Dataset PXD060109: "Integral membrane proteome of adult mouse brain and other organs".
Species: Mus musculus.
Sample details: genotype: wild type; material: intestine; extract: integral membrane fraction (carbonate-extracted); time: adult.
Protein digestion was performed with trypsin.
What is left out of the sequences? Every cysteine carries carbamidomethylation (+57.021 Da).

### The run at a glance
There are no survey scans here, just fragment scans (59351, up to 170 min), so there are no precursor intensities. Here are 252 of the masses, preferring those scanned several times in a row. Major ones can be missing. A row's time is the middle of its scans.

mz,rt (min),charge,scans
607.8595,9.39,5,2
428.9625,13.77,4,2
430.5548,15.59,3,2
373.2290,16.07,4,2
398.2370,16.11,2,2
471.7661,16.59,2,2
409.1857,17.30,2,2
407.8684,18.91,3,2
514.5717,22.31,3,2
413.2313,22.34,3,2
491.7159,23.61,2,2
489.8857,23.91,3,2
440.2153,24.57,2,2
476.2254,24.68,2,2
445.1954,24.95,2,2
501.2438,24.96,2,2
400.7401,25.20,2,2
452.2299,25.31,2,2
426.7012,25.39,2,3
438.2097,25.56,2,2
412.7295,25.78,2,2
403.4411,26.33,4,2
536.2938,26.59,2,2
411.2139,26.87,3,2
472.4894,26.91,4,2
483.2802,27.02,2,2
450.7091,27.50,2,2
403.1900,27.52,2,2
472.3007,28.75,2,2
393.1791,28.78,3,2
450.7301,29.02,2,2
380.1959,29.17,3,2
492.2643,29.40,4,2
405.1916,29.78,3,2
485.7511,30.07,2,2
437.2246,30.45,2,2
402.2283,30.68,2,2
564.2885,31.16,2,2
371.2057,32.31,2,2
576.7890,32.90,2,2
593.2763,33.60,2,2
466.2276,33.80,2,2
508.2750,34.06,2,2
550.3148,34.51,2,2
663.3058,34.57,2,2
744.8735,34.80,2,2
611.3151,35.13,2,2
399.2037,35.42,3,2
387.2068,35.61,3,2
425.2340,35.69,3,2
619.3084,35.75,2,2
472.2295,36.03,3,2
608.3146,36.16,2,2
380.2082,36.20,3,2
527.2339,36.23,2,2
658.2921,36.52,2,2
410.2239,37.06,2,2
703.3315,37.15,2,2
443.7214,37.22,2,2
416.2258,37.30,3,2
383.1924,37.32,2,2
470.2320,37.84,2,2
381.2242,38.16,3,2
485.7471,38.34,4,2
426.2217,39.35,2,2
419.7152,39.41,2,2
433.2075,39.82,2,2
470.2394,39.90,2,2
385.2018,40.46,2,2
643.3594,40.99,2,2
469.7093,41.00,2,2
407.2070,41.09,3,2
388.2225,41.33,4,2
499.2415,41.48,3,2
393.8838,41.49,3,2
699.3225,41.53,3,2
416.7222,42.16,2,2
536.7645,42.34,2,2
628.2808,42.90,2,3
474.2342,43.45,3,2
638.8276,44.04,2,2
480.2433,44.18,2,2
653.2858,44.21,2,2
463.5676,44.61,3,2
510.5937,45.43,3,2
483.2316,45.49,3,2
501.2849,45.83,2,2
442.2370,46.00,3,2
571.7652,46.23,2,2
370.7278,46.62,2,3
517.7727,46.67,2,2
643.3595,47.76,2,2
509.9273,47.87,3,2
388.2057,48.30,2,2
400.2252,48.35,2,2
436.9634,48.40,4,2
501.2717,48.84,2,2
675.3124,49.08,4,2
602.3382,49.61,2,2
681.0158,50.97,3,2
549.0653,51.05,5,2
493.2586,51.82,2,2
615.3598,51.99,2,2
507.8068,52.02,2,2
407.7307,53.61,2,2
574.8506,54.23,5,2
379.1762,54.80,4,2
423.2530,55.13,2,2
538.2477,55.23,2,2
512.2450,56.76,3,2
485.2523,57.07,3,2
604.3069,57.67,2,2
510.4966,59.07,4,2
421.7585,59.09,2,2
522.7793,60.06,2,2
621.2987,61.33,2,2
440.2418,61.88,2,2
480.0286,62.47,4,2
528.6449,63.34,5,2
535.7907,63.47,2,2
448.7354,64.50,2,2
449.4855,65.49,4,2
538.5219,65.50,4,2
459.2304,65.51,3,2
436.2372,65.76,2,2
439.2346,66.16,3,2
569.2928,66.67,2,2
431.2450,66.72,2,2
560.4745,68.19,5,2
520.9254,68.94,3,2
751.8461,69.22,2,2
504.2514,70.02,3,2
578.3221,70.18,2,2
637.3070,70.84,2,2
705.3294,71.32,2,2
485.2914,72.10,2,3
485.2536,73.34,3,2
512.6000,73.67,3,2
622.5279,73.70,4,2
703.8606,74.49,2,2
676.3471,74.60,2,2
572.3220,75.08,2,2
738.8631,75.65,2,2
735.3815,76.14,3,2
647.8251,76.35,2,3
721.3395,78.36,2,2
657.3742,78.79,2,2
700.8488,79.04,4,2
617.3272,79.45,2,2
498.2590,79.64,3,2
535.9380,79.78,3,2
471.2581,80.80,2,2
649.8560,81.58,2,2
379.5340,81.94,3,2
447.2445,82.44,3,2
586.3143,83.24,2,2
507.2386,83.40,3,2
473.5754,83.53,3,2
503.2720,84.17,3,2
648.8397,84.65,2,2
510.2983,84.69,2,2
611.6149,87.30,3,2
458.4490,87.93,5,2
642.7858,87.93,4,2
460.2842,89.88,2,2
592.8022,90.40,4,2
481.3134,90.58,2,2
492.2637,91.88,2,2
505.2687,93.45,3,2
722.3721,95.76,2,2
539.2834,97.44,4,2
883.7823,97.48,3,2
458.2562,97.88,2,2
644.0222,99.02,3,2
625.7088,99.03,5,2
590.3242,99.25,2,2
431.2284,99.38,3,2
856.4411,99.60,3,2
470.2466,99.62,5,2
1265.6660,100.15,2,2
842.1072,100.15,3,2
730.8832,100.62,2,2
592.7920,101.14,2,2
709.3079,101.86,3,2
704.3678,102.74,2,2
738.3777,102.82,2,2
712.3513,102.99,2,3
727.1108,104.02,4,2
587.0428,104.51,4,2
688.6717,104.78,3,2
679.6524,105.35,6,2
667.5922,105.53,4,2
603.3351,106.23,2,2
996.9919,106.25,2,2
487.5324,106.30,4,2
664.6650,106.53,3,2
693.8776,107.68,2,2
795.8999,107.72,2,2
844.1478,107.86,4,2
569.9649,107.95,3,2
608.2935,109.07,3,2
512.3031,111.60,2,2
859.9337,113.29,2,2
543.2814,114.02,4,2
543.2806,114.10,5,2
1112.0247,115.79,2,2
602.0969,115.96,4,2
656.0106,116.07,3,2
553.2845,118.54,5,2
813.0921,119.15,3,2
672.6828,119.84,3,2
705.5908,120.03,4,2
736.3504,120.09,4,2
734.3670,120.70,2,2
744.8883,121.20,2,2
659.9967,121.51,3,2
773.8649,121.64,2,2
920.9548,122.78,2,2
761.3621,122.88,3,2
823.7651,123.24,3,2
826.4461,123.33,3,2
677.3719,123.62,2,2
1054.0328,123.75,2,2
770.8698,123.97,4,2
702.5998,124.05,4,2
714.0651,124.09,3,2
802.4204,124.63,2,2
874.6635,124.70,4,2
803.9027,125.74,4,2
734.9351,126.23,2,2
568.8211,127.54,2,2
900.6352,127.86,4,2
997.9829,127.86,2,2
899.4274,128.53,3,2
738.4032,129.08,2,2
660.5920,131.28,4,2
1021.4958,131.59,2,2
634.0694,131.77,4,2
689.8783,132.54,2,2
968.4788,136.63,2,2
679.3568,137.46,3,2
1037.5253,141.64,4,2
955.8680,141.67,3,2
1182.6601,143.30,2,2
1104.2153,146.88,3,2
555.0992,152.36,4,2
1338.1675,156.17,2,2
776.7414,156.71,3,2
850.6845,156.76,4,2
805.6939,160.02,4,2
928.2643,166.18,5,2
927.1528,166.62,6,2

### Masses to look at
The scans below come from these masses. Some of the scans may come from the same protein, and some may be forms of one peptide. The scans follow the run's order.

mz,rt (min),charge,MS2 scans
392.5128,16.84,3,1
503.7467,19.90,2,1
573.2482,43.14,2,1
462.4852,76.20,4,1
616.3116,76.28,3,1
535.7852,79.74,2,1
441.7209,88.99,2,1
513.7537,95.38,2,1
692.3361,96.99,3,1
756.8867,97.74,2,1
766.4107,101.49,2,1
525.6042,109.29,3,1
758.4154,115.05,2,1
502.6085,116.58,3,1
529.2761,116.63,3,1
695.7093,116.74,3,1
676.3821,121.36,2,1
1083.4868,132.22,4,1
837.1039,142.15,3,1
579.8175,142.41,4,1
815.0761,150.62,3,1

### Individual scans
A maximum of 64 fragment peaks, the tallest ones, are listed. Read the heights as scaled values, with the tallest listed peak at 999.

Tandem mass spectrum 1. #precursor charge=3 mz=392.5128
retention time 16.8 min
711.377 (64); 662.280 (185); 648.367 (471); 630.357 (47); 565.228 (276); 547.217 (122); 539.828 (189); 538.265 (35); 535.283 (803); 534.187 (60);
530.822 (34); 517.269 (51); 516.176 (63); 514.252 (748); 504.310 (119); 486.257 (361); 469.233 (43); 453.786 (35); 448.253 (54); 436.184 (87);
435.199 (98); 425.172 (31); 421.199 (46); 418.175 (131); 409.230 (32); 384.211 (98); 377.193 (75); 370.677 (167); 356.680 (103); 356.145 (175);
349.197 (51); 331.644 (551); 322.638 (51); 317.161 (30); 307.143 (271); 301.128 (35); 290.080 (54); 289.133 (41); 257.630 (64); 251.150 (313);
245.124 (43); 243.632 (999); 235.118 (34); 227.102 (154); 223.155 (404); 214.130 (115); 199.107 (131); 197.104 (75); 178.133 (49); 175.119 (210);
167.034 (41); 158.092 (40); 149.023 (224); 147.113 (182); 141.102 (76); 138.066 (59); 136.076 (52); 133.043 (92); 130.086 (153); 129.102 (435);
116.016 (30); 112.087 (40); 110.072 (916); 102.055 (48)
Best match: GRYHPEECK (99%)
Ions assigned: {"110.072": "immonium H", "514.252": "b4", "331.644": "y5(2+)", "129.102": "y1-18", "486.257": "a4", "565.228": "y4", "307.143": "y2", "662.280": "y5", "147.113": "y1", "356.145": "int. PEE", "370.677": "b6(2+)", "227.102": "int. PE", "130.086": "y1-17", "418.175": "y3-18", "199.107": "int. PE-28", "547.217": "y4-18", "214.130": "b2", "435.199": "b7(2+)", "133.043": "immonium C(cam)", "436.184": "y3", "197.104": "b2-17", "377.193": "b3", "257.630": "b4(2+)", "516.176": "int. PEEC", "290.080": "int. EC", "136.076": "immonium Y", "322.638": "y5-18(2+)", "349.197": "a3", "102.055": "immonium E", "289.133": "y2-18", "112.087": "immonium R-17", "301.128": "int. YH", "235.118": "int. HP"}

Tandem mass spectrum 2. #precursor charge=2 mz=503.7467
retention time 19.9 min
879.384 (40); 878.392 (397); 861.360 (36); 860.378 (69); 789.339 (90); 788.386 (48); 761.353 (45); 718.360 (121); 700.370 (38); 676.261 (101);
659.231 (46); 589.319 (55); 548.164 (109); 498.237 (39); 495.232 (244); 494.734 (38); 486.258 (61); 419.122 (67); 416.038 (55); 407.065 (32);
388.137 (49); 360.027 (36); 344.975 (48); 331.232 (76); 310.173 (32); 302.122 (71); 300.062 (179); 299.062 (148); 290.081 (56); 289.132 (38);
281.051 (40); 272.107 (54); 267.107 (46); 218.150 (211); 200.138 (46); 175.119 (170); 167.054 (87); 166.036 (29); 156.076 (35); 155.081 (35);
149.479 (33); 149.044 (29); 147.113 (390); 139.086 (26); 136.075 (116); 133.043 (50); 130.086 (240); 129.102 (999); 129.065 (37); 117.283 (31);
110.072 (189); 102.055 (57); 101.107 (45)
Best match: KCEEELAK (99%)
Ions assigned: {"129.102": "y1-18", "878.392": "y7", "147.113": "y1", "495.232": "precursor-17(2+)", "130.086": "y1-17", "218.150": "y2", "718.360": "y6", "548.164": "int. CEEE", "676.261": "b5", "789.339": "b6", "331.232": "y3", "860.378": "b7", "419.122": "int. CEE", "102.055": "immonium E", "290.081": "int. CE", "589.319": "y5", "272.107": "b2-17", "133.043": "immonium C(cam)", "388.137": "int. EEE", "659.231": "b5-17", "200.138": "y2-18", "101.107": "a1", "761.353": "a6", "289.132": "b2", "494.734": "precursor-18(2+)", "861.360": "y7-17"}

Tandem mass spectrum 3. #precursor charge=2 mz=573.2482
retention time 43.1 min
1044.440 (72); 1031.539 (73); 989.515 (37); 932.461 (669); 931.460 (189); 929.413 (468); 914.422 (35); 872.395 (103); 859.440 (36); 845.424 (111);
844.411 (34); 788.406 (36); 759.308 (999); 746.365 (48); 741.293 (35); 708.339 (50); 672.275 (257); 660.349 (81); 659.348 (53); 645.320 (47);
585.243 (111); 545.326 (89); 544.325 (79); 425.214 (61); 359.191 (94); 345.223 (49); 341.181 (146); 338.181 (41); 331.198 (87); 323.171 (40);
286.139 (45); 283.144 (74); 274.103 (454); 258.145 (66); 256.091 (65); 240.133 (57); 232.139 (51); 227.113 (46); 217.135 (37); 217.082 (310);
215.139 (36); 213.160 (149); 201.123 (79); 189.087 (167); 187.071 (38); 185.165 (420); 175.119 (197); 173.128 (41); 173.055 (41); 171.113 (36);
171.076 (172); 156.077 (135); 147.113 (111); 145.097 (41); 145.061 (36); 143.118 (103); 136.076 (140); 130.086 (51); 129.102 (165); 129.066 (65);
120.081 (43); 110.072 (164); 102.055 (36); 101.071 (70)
Best match: TDGLSSCSYR (99%)
Ions assigned: {"759.308": "y6", "929.413": "y8", "274.103": "b3", "217.082": "b2", "672.275": "y5", "175.119": "y1", "189.087": "a2", "136.076": "immonium Y", "585.243": "y4", "143.118": "int. GL-28", "872.395": "y7", "201.123": "int. LS", "1044.440": "y9", "258.145": "int. GLS", "256.091": "b3-18", "425.214": "y3", "240.133": "int. GLS-18", "286.139": "int. DGL", "173.128": "int. LS-28", "173.055": "int. DG", "338.181": "y2", "171.113": "int. GL", "145.061": "int. DG-28", "741.293": "y6-18"}

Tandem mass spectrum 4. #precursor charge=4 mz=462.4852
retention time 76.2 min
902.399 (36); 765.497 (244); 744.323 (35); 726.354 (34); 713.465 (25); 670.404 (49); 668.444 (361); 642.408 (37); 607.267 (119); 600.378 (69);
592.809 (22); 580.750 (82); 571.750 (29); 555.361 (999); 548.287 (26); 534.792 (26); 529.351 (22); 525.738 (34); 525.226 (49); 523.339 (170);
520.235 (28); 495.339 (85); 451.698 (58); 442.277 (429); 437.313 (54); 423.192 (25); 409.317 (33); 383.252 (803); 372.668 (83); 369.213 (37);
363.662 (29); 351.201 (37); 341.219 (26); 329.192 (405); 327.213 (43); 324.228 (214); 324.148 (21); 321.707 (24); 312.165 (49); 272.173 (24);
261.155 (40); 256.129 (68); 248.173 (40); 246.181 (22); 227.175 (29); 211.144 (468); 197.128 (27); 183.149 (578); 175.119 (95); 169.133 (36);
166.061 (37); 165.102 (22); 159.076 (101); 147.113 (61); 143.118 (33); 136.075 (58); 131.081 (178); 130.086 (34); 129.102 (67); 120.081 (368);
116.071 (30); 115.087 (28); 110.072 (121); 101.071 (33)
Best match: GLRPVFQFGTHSESER (99%)
Ions assigned: {"120.081": "immonium F", "523.339": "b5", "110.072": "immonium H", "607.267": "y5", "175.119": "y1", "495.339": "a5", "372.668": "y6(2+)", "580.750": "y10-17(2+)", "451.698": "y8(2+)", "670.404": "b6", "525.226": "y9(2+)", "327.213": "b3", "642.408": "a6", "902.399": "y8", "744.323": "y6", "143.118": "a2", "101.071": "immonium Q", "363.662": "y6-18(2+)", "520.235": "y4", "423.192": "y7(2+)"}
Probable co-eluting peptide: SAPLLLPGR, 2+, precursor 462.29. Ions: b2 159.076, b3 256.129, y3 329.192, b4 369.213, y4 442.277, y5 555.361, y6 668.444, y7 765.497

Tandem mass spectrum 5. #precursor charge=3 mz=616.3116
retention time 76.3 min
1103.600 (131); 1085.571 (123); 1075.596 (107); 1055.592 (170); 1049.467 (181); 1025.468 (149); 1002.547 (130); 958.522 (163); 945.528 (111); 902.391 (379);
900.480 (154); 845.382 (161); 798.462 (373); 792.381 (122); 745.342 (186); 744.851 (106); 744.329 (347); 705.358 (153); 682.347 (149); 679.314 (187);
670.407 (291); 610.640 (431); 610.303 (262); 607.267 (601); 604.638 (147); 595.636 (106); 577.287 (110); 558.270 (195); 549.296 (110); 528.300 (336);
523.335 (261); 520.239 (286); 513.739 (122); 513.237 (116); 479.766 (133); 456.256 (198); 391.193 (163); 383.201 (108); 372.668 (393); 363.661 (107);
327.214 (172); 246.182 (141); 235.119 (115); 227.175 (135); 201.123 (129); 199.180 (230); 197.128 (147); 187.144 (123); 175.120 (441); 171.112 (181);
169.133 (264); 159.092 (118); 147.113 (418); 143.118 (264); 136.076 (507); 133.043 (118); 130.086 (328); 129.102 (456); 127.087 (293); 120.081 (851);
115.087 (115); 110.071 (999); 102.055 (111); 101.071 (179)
Same neutral mass as scan 4, in a different charge state and at about the same time. The peaks in common include scan 4's b5, b6, y1, y4, y5, y6, y6(2+) and y8.
Best match: GLRPVFQFGTHSESER (99%)
Ions assigned: {"110.071": "immonium H", "120.081": "immonium F", "607.267": "y5", "175.120": "y1", "610.640": "precursor-17(3+)", "372.668": "y6(2+)", "902.391": "y8", "798.462": "b7", "744.329": "y6", "670.407": "b6", "520.239": "y4", "169.133": "int. PV-28", "143.118": "a2", "610.303": "precursor-18(3+)", "523.335": "b5", "171.112": "b2", "1049.467": "y9", "101.071": "immonium Q", "327.214": "b3", "391.193": "y3", "845.382": "y7", "197.128": "int. PV", "1103.600": "b10", "1002.547": "b9", "945.528": "b8", "102.055": "immonium E", "363.661": "y6-18(2+)"}

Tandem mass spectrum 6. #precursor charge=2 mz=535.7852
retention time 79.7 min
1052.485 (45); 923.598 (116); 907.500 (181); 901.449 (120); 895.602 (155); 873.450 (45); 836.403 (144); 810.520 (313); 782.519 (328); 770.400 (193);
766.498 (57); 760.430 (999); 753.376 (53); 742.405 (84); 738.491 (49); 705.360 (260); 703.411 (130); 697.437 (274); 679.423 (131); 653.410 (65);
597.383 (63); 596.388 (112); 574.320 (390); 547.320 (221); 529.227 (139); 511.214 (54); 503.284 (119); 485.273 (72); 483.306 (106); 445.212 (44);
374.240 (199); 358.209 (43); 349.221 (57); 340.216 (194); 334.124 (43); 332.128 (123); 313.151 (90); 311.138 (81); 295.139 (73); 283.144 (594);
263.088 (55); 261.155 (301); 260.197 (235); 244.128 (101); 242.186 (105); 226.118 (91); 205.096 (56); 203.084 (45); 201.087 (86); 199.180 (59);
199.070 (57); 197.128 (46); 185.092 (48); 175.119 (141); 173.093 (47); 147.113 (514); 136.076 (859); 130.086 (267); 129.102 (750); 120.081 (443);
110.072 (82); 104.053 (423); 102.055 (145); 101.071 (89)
Best match: YFGGVTALSR (99%)
Ions assigned: {"760.430": "y8", "136.076": "immonium Y", "283.144": "a2", "120.081": "immonium F", "547.320": "y5", "907.500": "y9", "175.119": "y1", "703.411": "y7", "311.138": "b2", "358.209": "y3-17"}
Probable co-eluting peptide: KLPSQSEMMAEINK, 3+, precursor 535.94. Ions: y1 147.113, b2 242.186, y2 261.155, y3 374.240, y4 503.284, y5 574.320, y6 705.360, b7 770.400, y7 836.403, b8 901.449

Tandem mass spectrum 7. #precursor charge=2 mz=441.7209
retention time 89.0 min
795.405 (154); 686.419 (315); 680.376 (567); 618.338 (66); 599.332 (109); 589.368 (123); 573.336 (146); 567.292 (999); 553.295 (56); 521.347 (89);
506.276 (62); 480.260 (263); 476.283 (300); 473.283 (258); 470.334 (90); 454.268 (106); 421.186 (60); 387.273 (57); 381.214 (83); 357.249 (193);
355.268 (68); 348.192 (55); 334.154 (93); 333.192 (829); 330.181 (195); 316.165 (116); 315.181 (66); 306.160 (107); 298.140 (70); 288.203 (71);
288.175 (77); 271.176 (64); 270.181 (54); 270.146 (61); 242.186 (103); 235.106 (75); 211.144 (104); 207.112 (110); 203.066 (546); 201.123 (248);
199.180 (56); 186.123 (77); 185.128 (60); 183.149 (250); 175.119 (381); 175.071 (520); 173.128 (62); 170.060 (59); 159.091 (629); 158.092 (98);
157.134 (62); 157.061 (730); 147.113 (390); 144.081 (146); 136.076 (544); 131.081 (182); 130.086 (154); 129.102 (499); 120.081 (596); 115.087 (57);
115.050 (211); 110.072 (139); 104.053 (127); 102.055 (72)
Best match: SDISFWK (99%)
Ions assigned: {"567.292": "y4", "333.192": "y2", "159.091": "immonium W", "120.081": "immonium F", "680.376": "y5", "203.066": "b2", "175.071": "a2", "129.102": "y1-18", "147.113": "y1", "480.260": "y3", "201.123": "int. IS", "330.181": "int. ISF-18", "795.405": "y6", "130.086": "y1-17", "316.165": "y2-17", "207.112": "int. SF-28", "306.160": "int. FW-28", "334.154": "int. FW", "235.106": "int. SF", "298.140": "b3-18", "315.181": "y2-18", "173.128": "int. IS-28", "421.186": "int. SFW", "348.192": "int. ISF"}

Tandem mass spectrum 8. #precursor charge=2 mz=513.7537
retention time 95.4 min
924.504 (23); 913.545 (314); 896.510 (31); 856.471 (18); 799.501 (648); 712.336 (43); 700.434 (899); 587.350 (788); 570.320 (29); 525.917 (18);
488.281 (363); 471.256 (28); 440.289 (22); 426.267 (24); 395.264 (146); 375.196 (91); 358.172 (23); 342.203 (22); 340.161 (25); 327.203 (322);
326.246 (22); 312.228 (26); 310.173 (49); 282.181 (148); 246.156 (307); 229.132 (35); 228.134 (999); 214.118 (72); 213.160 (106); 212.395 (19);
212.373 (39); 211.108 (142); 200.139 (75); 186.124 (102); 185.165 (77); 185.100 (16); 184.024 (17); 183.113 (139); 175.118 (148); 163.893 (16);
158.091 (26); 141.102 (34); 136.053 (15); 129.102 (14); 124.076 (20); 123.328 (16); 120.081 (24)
Best match: unassigned
Some peaks fit a peptide that may have been co-isolated: INVLVLEAR, 2+, precursor 513.82. Ions: y1 175.118, b2 228.134, y2 246.156, b3 327.203, y3 375.196, b4 440.289, y4 488.281, y5 587.350, y6 700.434, y7 799.501, y8 913.545

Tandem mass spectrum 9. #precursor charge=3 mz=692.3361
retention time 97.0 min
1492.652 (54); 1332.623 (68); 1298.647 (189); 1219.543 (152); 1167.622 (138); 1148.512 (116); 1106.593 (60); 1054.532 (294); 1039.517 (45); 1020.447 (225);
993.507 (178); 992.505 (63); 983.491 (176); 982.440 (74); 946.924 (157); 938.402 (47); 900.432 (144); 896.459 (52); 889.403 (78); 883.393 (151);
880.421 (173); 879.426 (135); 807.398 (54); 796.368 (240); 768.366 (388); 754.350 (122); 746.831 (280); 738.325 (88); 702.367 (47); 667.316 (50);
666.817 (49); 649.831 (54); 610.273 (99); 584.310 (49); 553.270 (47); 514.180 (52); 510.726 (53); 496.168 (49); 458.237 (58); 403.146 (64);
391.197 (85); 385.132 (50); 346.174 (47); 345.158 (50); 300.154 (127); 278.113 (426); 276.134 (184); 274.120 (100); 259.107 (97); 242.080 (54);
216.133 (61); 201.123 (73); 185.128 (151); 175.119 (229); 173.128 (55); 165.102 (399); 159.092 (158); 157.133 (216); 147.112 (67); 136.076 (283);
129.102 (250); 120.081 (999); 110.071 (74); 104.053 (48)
Best match: FQGEDTVMIASKPYAFDR (99%)
Ions assigned: {"120.081": "immonium F", "768.366": "y6", "1054.532": "y9", "136.076": "immonium Y", "175.119": "y1", "1298.647": "y11", "276.134": "b2", "983.491": "y8", "900.432": "y16(2+)", "1167.622": "y10", "879.426": "y7-17", "259.107": "b2-17", "403.146": "int. GEDT", "649.831": "y11(2+)", "807.398": "y14(2+)", "896.459": "y7", "584.310": "y10(2+)", "104.053": "immonium M"}
Probable co-eluting peptide: LADWVCLAQHESNYNTR, 3+, precursor 692.99. Ions: b2 185.128, b3 300.154, y4 553.270, y5 667.316, y6 754.350, y7 883.393, y8 1020.447, y9 1148.512, y10 1219.543, y11 1332.623, y12 1492.652

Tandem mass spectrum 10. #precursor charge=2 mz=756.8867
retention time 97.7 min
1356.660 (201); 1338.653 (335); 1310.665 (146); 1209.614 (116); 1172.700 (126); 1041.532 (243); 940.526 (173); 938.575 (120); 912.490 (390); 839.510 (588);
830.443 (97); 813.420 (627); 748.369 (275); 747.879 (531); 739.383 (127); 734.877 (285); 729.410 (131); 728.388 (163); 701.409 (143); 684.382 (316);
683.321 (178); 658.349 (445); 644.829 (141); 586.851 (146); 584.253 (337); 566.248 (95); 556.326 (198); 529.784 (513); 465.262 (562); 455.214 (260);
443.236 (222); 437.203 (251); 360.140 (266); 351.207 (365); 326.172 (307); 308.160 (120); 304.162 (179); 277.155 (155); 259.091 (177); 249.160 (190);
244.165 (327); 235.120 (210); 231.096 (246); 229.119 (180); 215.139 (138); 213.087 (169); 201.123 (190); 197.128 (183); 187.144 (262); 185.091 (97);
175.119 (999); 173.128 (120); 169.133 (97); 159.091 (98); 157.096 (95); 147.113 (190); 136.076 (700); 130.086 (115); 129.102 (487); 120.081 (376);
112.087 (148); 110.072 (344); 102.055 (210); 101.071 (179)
Best match: [Gln->pyro-Glu]-QLTEEVEQLRER (99%)
Ions assigned: {"175.119": "y1", "813.420": "y6-17", "465.262": "y7(2+)", "747.879": "precursor-18(2+)", "529.784": "y8(2+)", "912.490": "y7-17", "584.253": "b5", "1338.653": "b11", "684.382": "y5-17", "326.172": "b3", "748.369": "precursor-17(2+)", "360.140": "int. TEE", "187.144": "int. LT-28", "455.214": "b4", "437.203": "b4-18", "231.096": "int. TE", "1041.532": "y8-17", "443.236": "y3-17", "102.055": "immonium E", "556.326": "y4-17", "201.123": "int. EV-28", "197.128": "a2", "229.119": "int. EV", "101.071": "immonium Q", "304.162": "y2", "683.321": "b6", "259.091": "int. EE", "213.087": "int. TE-18", "112.087": "immonium R-17", "1310.665": "a11", "701.409": "y5", "644.829": "y10(2+)", "215.139": "int. LT", "308.160": "b3-18", "1209.614": "b10", "830.443": "y6", "566.248": "b5-18"}

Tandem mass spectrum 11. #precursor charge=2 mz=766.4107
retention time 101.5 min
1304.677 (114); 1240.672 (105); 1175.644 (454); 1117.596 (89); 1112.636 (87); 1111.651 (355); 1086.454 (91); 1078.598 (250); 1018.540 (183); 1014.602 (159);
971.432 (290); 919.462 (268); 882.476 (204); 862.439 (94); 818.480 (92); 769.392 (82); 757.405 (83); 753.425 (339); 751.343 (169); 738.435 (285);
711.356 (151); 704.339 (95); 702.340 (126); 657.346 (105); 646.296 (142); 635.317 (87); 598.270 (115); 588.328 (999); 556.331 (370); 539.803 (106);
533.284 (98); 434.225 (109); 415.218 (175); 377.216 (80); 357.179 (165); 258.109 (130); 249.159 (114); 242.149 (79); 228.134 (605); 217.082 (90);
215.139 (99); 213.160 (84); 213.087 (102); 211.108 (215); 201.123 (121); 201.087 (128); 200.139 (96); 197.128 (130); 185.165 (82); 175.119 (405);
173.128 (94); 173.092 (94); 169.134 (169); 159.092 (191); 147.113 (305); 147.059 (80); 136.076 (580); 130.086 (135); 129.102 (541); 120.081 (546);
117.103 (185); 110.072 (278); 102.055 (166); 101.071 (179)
Best match: VQEPPVTNIM[Oxidation]FLK (90%)
Ions assigned: {"588.328": "y10(2+)", "228.134": "b2", "120.081": "immonium F", "129.102": "y1-18", "1175.644": "y10", "556.331": "y10-64(2+)", "1111.651": "y10-64", "147.113": "y1", "1078.598": "y9", "211.108": "b2-17", "882.476": "y7", "101.071": "immonium Q", "102.055": "immonium E", "357.179": "b3", "1014.602": "y9-64", "130.086": "y1-17", "1304.677": "y11", "539.803": "y9(2+)", "200.139": "a2", "818.480": "y7-64", "757.405": "precursor-18(2+)"}

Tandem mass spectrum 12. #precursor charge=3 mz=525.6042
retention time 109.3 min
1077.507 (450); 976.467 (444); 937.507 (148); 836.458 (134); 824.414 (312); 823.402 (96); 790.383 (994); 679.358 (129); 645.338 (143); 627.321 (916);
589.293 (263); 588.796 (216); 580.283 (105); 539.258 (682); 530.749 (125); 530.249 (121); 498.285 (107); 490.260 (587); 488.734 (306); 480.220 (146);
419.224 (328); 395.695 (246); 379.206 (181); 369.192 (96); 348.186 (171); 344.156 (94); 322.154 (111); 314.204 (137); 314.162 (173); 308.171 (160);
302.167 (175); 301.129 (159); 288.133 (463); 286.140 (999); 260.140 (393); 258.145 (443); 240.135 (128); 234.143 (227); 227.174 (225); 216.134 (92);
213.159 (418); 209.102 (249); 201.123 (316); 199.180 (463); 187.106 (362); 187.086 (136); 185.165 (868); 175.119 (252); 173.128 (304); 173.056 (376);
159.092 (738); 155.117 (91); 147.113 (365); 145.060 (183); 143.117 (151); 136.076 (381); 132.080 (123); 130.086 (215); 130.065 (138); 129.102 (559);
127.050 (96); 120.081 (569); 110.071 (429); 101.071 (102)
Best match: DGLLVTWYHAANSK (99%)
Ions assigned: {"286.140": "b3", "790.383": "y7", "627.321": "y6", "185.165": "int. LV-28", "159.092": "immonium W", "539.258": "y9(2+)", "490.260": "y5", "129.102": "y1-18", "288.133": "int. TW", "199.180": "int. LL-28", "1077.507": "y9", "976.467": "y8", "258.145": "a3", "110.071": "immonium H", "213.159": "int. LV", "260.140": "int. TW-28", "136.076": "immonium Y", "173.056": "b2", "147.113": "y1", "419.224": "y4", "201.123": "int. VT", "488.734": "y8(2+)", "173.128": "int. VT-28", "589.293": "y10(2+) iso1", "209.102": "int. HA", "395.695": "y7(2+)", "234.143": "y2", "227.174": "int. LL", "588.796": "y10(2+)", "130.086": "y1-17", "145.060": "a2", "314.162": "y6(2+)", "348.186": "y3", "301.129": "int. YH", "480.220": "y8-17(2+)", "645.338": "y11(2+)", "530.749": "y9-17(2+)", "530.249": "y9-18(2+)", "498.285": "b5", "580.283": "y10-17(2+)", "344.156": "int. AANS", "216.134": "y2-18"}

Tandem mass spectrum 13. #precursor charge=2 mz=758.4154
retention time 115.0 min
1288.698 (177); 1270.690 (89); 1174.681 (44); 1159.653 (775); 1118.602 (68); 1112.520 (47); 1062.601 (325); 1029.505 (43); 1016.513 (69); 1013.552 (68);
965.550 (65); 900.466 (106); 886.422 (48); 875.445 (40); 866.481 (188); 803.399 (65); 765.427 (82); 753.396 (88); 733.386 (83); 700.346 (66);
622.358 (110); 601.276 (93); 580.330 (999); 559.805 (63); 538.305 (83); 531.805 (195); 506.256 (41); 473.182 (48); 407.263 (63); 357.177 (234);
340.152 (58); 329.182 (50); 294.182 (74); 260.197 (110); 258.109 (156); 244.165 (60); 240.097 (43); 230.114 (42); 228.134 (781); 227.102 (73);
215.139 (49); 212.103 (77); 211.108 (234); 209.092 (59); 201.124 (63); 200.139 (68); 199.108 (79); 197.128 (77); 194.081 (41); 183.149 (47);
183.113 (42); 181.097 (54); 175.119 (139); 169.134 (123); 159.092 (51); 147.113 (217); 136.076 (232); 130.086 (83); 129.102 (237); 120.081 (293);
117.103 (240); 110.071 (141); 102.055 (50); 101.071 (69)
Against scan 11, the neutral mass is about 15.99 Da lighter. Shared peaks include scan 11's b2, b3 and y1. Shifted by that mass, divided by the ion's charge: that scan's y7 to 866.481, y9 to 1062.601, y9(2+) to 531.805, y10 to 1159.653, y10(2+) to 580.330.
Best match: VQEPPVTNIMFLK (99%)
Ions assigned: {"580.330": "y10(2+)", "228.134": "b2", "1159.653": "y10", "1062.601": "y9", "120.081": "immonium F", "129.102": "y1-18", "357.177": "b3", "211.108": "b2-17", "147.113": "y1", "531.805": "y9(2+)", "866.481": "y7", "1288.698": "y11", "258.109": "int. QE", "169.134": "int. PV-28", "622.358": "int. PPVTNI", "260.197": "y2", "1270.690": "y11-18", "538.305": "y4", "733.386": "b7-18", "130.086": "y1-17", "765.427": "y6", "199.108": "int. EP-28", "197.128": "int. PV", "294.182": "int. PPV", "227.102": "int. EP", "101.071": "immonium Q", "200.139": "a2", "965.550": "y8", "407.263": "y3", "201.124": "int. VT", "209.092": "int. EP-18", "340.152": "b3-17", "329.182": "a3", "102.055": "immonium E", "240.097": "int. QE-18", "183.113": "int. VT-18", "230.114": "int. QE-28"}

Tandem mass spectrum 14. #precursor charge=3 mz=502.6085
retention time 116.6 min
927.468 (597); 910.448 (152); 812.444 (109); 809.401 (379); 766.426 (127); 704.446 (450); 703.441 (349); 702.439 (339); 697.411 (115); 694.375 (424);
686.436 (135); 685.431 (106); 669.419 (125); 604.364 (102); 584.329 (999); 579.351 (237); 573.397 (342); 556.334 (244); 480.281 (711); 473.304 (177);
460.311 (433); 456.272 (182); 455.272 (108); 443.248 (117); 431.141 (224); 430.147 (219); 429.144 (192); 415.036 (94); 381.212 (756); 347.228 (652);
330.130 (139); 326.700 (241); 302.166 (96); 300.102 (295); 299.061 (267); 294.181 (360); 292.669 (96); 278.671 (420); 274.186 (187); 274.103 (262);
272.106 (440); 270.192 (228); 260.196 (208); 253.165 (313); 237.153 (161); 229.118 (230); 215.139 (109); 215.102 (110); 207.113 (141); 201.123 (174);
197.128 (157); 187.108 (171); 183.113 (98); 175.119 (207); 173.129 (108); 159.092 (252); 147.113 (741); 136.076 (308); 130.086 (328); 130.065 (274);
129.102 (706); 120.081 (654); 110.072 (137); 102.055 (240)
Best match: LRWQLDDVVSFK (99%)
Ions assigned: {"584.329": "b4", "381.212": "y3", "147.113": "y1", "480.281": "y4", "129.102": "y1-18", "120.081": "immonium F", "927.468": "b7", "694.375": "y6", "809.401": "y7", "294.181": "y2", "130.086": "y1-17", "253.165": "b2-17", "159.092": "immonium W", "556.334": "a4", "579.351": "y5", "229.118": "int. LD", "270.192": "b2", "456.272": "b3", "201.123": "int. LD-28", "187.108": "int. VS", "910.448": "b7-17", "330.130": "int. DDV", "669.419": "a5", "697.411": "b5", "215.102": "int. DV", "812.444": "b6", "292.669": "b4(2+)"}

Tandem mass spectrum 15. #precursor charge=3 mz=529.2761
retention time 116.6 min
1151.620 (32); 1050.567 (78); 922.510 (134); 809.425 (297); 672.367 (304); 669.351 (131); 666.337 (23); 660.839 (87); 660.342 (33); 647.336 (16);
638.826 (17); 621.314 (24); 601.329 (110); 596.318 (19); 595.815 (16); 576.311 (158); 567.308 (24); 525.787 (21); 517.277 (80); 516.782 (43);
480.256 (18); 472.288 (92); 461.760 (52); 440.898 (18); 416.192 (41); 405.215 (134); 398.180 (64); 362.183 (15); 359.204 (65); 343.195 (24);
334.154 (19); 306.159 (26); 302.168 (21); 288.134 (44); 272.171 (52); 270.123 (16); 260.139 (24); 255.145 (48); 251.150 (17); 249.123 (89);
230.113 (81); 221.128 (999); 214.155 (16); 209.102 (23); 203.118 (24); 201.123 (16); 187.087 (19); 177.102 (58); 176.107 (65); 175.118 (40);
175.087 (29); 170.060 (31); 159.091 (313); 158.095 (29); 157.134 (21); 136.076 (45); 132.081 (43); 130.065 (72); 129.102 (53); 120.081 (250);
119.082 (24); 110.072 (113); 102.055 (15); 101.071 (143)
Best match: TFWTQLHAELSPR (99%)
Ions assigned: {"221.128": "a2", "159.091": "immonium W", "672.367": "y6", "809.425": "y7", "120.081": "immonium F", "576.311": "y10(2+)", "101.071": "immonium Q", "922.510": "y8", "405.215": "y7(2+)", "669.351": "y11(2+)", "110.072": "immonium H", "601.329": "y5", "472.288": "y4", "249.123": "b2", "660.839": "y11-17(2+)", "230.113": "int. TQ", "517.277": "y9-17(2+)", "1050.567": "y9", "359.204": "y3", "398.180": "int. WTQ-18", "272.171": "y2", "461.760": "y8(2+)", "255.145": "y2-17", "288.134": "int. WT", "516.782": "y9-18(2+)", "416.192": "int. WTQ", "175.118": "y1", "660.342": "y11-18(2+)", "1151.620": "y10", "306.159": "int. FW-28", "343.195": "int. TQL", "567.308": "y10-18(2+)", "260.139": "int. WT-28", "209.102": "int. HA", "525.787": "y9(2+)", "334.154": "int. FW", "480.256": "int. TQLH", "251.150": "int. LH", "270.123": "int. WT-18", "201.123": "int. LS", "102.055": "immonium E"}

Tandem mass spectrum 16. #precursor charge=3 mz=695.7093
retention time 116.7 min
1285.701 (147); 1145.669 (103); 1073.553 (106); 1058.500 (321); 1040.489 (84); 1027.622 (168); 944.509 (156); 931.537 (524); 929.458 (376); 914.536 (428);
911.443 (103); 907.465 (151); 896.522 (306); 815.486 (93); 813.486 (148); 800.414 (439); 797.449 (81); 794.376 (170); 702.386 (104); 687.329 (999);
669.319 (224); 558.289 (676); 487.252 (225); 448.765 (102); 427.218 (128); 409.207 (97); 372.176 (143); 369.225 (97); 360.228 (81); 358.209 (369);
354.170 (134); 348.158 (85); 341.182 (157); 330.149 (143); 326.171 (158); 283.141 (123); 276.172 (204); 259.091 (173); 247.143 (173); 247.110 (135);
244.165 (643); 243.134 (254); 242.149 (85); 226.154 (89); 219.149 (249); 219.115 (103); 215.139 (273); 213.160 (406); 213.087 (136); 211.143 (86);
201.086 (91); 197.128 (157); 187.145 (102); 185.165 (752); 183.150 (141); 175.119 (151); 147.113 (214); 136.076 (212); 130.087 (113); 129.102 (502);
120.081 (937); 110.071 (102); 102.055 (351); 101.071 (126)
Best match: LVFKPDLTLEEIEAENPK (99%)
Ions assigned: {"687.329": "y6", "120.081": "immonium F", "185.165": "a2", "558.289": "y5", "244.165": "y2", "129.102": "y1-18", "800.414": "y7", "914.536": "b8", "213.160": "b2", "929.458": "y8", "358.209": "y3", "102.055": "immonium E", "1058.500": "y9", "896.522": "b8-18", "215.139": "int. LT", "243.134": "int. LE", "219.149": "int. VF-28", "487.252": "y4", "669.319": "y6-18", "147.113": "y1", "276.172": "int. FK", "247.143": "int. VF", "259.091": "int. EE", "1027.622": "b9", "326.171": "int. PDL", "197.128": "int. LT-18", "341.182": "y3-17", "813.486": "b7", "1285.701": "b11", "372.176": "int. LEE", "213.087": "int. PD", "427.218": "int. PDLT", "130.087": "y1-17", "911.443": "y8-18", "187.145": "int. LT-28", "448.765": "b8-18(2+)", "201.086": "int. EA", "226.154": "y2-18", "1040.489": "y9-18", "360.228": "b3"}

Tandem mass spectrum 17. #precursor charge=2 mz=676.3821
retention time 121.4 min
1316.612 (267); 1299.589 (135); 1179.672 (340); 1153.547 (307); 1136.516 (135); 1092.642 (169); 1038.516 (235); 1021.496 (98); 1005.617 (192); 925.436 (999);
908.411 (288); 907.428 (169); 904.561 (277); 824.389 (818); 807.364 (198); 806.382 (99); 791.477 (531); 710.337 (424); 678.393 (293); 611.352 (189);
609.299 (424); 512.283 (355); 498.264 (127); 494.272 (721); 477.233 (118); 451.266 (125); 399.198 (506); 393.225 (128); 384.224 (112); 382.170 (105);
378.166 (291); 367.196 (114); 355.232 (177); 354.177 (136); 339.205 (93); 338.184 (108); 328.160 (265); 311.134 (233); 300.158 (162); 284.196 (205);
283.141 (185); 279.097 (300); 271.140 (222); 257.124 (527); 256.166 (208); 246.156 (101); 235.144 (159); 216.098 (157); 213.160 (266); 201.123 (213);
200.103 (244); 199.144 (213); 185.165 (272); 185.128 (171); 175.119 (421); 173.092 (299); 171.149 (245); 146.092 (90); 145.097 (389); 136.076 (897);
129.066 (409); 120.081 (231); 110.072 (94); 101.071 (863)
Best match: TASSTILNILYR (99%)
Ions assigned: {"136.076": "immonium Y", "791.477": "y6", "175.119": "y1", "145.097": "a2", "1179.672": "y10", "173.092": "b2", "678.393": "y5", "904.561": "y7", "1005.617": "y8", "1092.642": "y9", "451.266": "y3", "338.184": "y2"}
Probable co-eluting peptide: GAQAAIVVYDITNTDTFAR, 3+, precursor 676.01. Ions: b2 129.066, y2 246.156, b3 257.124, b4 328.160, y3 393.225, b5 399.198, y4 494.272, b6 512.283, y5 609.299, b7 611.352, y7 824.389, y8 925.436, y9 1038.516, y10 1153.547, y11 1316.612

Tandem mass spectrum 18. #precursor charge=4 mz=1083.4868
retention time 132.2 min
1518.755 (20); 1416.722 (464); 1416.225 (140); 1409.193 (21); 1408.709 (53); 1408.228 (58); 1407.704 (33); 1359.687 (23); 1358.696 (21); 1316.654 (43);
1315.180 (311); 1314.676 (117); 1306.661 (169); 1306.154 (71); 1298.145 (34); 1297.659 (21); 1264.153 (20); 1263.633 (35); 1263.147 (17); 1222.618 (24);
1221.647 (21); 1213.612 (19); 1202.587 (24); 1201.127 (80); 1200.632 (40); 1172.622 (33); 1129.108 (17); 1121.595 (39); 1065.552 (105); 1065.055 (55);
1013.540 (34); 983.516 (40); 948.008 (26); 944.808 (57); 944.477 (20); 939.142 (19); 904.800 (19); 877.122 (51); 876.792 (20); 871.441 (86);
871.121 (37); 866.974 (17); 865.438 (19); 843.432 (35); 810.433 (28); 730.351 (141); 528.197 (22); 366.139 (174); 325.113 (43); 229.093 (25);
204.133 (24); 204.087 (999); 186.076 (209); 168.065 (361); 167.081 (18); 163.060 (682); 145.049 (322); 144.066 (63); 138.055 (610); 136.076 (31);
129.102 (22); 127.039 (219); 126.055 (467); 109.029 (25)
Best match: NN[Glycan:HexNAc2Hex8]GTLYAYIFLHHAGILPWQDGK (90%)
Ions assigned: {"204.087": "HexNAc oxonium", "138.055": "HexNAc fragment oxonium", "168.065": "HexNAc-2H2O oxonium", "1315.180": "Y0(2+) iso1", "186.076": "HexNAc-H2O oxonium", "366.139": "HexHexNAc oxonium", "730.351": "y6", "1416.225": "Y1(2+)", "1314.676": "Y0(2+)", "1065.552": "y18(2+) iso1", "1201.127": "y21(2+) iso1", "144.066": "HexNAc fragment oxonium", "944.808": "Y1(3+) iso1", "1065.055": "y18(2+)", "1408.709": "b12 iso1", "877.122": "Y0(3+) iso1", "983.516": "y17(2+)", "1200.632": "y21(2+)", "1121.595": "y19(2+)", "843.432": "y7", "1013.540": "y9", "1407.704": "b12", "136.076": "immonium Y", "948.008": "y16(2+)", "229.093": "b2", "204.133": "y2", "1359.687": "y12 iso1", "528.197": "Hex2HexNAc oxonium", "129.102": "y1-18", "1358.696": "y12", "1221.647": "y11", "944.477": "Y1(3+)", "876.792": "Y0(3+)"}

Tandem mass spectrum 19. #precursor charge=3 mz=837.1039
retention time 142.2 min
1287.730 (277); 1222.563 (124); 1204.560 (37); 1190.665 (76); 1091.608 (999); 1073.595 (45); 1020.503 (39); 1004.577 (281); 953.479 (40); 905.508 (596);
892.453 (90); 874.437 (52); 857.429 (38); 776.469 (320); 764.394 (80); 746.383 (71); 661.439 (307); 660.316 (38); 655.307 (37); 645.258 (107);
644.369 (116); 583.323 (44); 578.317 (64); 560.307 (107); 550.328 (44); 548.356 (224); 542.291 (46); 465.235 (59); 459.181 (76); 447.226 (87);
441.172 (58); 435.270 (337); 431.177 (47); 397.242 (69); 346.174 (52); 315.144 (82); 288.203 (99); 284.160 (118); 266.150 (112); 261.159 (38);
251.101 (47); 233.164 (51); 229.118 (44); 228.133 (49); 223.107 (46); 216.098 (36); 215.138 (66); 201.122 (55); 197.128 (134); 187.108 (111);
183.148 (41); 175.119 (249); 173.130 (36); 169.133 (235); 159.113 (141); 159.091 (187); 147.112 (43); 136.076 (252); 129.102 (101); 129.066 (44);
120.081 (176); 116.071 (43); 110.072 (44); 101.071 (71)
Best match: YSLTLWQGASDPVSVEDLLFIR (99%)
Ions assigned: {"1091.608": "y9", "905.508": "y7", "435.270": "y3", "776.469": "y6", "661.439": "y5", "1004.577": "y8", "1287.730": "y11", "136.076": "immonium Y", "175.119": "y1", "169.133": "int. PV-28", "548.356": "y4", "159.091": "immonium W", "120.081": "immonium F", "159.113": "int. VS-28", "197.128": "int. PV", "1222.563": "b11", "284.160": "int. PVS", "644.369": "y11(2+)", "266.150": "int. PVS-18", "187.108": "int. VS", "560.307": "b5-18", "288.203": "y2", "892.453": "b7", "447.226": "b4-18", "315.144": "int. WQ", "764.394": "b6", "1190.665": "y10", "746.383": "b6-18", "101.071": "immonium Q", "215.138": "int. LT", "578.317": "b5", "465.235": "b4", "201.122": "int. SL", "874.437": "b7-18", "346.174": "b3-18", "233.164": "int. LF-28", "251.101": "b2", "431.177": "int. SVED", "223.107": "a2", "1073.595": "y9-18", "229.118": "int. VE", "129.066": "int. GA", "1020.503": "b9", "261.159": "int. LF", "1204.560": "b11-18", "173.130": "int. SL-28", "216.098": "int. GAS"}

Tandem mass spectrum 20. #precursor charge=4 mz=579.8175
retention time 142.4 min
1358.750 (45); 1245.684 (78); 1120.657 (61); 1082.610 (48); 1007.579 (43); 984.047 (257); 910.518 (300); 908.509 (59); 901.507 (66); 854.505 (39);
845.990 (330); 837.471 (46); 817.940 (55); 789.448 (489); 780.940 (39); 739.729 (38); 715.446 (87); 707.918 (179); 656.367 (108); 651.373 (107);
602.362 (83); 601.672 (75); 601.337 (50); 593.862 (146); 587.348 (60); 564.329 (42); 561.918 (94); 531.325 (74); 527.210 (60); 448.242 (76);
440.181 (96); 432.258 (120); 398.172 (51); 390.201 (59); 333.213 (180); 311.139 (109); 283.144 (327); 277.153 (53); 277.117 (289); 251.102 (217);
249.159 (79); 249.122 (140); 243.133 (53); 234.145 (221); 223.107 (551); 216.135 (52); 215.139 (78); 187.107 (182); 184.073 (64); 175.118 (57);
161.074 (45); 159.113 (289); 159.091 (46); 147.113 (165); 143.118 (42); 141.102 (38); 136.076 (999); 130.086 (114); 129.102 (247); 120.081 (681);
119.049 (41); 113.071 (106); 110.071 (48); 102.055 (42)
Best match: VSYFEIYLDKIRDLLDVSK (98%)
Ions assigned: {"136.076": "immonium Y", "120.081": "immonium F", "223.107": "int. SY-28", "845.990": "y14(2+)", "283.144": "int. YF-28", "910.518": "y15(2+)", "159.113": "a2", "277.117": "int. FE", "984.047": "y16(2+)", "129.102": "y1-18", "234.145": "y2", "251.102": "int. SY", "187.107": "b2", "333.213": "y3", "707.918": "y12(2+)", "147.113": "y1", "593.862": "y10(2+)", "249.122": "int. FE-28", "130.086": "y1-17", "311.139": "int. YF", "656.367": "y16(3+)", "651.373": "y11(2+)", "440.181": "int. YFE", "249.159": "int. IY-28", "215.139": "int. EI-28", "448.242": "y4", "901.507": "y15-18(2+)", "527.210": "int. SYFE", "390.201": "int. FEI", "243.133": "int. EI", "277.153": "int. IY", "216.135": "y2-18", "398.172": "int. SYF", "837.471": "y14-17(2+)", "102.055": "immonium E", "564.329": "y14(3+)", "780.940": "y13-17(2+)", "739.729": "y18(3+)"}

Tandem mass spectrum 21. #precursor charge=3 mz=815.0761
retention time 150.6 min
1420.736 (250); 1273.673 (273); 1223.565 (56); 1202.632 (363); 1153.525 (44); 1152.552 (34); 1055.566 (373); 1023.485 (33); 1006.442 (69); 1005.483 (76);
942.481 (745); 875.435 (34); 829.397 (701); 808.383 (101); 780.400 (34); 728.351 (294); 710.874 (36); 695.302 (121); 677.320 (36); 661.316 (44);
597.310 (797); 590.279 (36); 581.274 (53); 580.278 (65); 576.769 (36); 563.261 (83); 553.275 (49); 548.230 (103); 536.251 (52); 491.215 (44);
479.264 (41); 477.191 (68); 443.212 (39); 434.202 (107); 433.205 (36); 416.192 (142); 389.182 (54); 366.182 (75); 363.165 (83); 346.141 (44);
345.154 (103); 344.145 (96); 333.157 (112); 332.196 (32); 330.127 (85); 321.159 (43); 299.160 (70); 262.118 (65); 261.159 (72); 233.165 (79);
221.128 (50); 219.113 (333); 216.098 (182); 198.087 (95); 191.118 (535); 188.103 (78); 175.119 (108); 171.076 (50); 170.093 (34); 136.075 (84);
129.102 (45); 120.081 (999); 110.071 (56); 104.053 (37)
Best match: AFNTFIDDVFAFIITMPTSHR (99%)
Ions assigned: {"120.081": "immonium F", "597.310": "y5", "942.481": "y8", "829.397": "y7", "191.118": "a2", "1055.566": "y9", "1202.632": "y10", "219.113": "b2", "728.351": "y6", "1273.673": "y11", "1420.736": "y12", "216.098": "int. NT", "416.192": "b4-18", "333.157": "b3", "175.119": "y1", "434.202": "b4", "345.154": "int. FNT-18", "344.145": "int. IDD", "198.087": "int. NT-18", "330.127": "int. DDV", "563.261": "b5-18", "363.165": "int. FNT", "233.165": "int. FI-28", "188.103": "int. NT-28", "366.182": "int. FAF", "261.159": "int. FI", "299.160": "y5(2+)", "1006.442": "b9-17", "580.278": "y5-17", "262.118": "int. FN", "1223.565": "b11-18", "110.071": "immonium H", "581.274": "b5", "553.275": "a5", "491.215": "int. FIDD", "1153.525": "b10-17", "479.264": "int. FAFI", "443.212": "int. IDDV", "104.053": "immonium M", "433.205": "int. DVFA", "710.874": "y12(2+)", "875.435": "y15(2+)", "1023.485": "b9", "332.196": "int. AFI"}

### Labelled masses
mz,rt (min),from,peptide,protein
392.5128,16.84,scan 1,GRYHPEECK,B4galt4
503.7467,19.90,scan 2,KCEEELAK,Kif5b
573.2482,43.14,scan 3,TDGLSSCSYR,B4galt4
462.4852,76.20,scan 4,GLRPVFQFGTHSESER,Clptm1l
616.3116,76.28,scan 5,GLRPVFQFGTHSESER,Clptm1l
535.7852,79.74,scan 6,YFGGVTALSR,B4galt4
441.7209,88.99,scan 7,SDISFWK,Clptm1l
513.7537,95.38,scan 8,unlabelled,-
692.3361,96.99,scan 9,FQGEDTVMIASKPYAFDR,Kif5b
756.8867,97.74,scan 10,[Gln->pyro-Glu]-QLTEEVEQLRER,Gal3st2
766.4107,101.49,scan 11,VQEPPVTNIM[Oxidation]FLK,Gal3st2
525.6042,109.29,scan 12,DGLLVTWYHAANSK,Fam151a
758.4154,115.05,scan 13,VQEPPVTNIMFLK,Gal3st2
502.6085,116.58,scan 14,LRWQLDDVVSFK,Gal3st2
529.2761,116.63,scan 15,TFWTQLHAELSPR,Gal3st2
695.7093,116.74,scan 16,LVFKPDLTLEEIEAENPK,B4galt4
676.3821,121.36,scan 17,TASSTILNILYR,Gal3st2
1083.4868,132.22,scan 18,NN[Glycan:HexNAc2Hex8]GTLYAYIFLHHAGILPWQDGK,Clptm1l
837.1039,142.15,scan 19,YSLTLWQGASDPVSVEDLLFIR,Fam151a
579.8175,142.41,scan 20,VSYFEIYLDKIRDLLDVSK,Kif5b (or a close relative)
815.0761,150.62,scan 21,AFNTFIDDVFAFIITMPTSHR,Clptm1l

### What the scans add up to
- Scans 1, 3, 6 and 16: 4 peptides of Beta-1,4-galactosyltransferase 4 (B4galt4, Q9JJ04). These scans cover residues 90-107, 111-119, 231-240 and 314-323 of its 344 residues.
- Scans 2, 9 and 20: 3 peptides of Kinesin-1 heavy chain (Kif5b, Q61768). These scans cover residues 33-50, 132-150 and 420-427 of its 963 residues. 1 of the peptides could also come from a close relative.
- Scans 4, 5, 7, 18 and 21: 4 peptides of Lipid scramblase CLPTM1L (Clptm1l, Q8BXA5). These scans cover residues 100-122, 308-314, 377-392 and 474-494 of its 539 residues.
- Scans 10, 11, 13, 14, 15 and 17: 5 peptides of Galactose-3-O-sulfotransferase 2 (Gal3st2, Q6XQH0). These scans cover residues 39-51, 55-66, 238-249 and 286-310 of its 394 residues.
- Scans 12 and 19: 2 peptides of Protein FAM151A (Fam151a, Q8QZW3). These scans cover residues 70-83 and 272-293 of its 608 residues.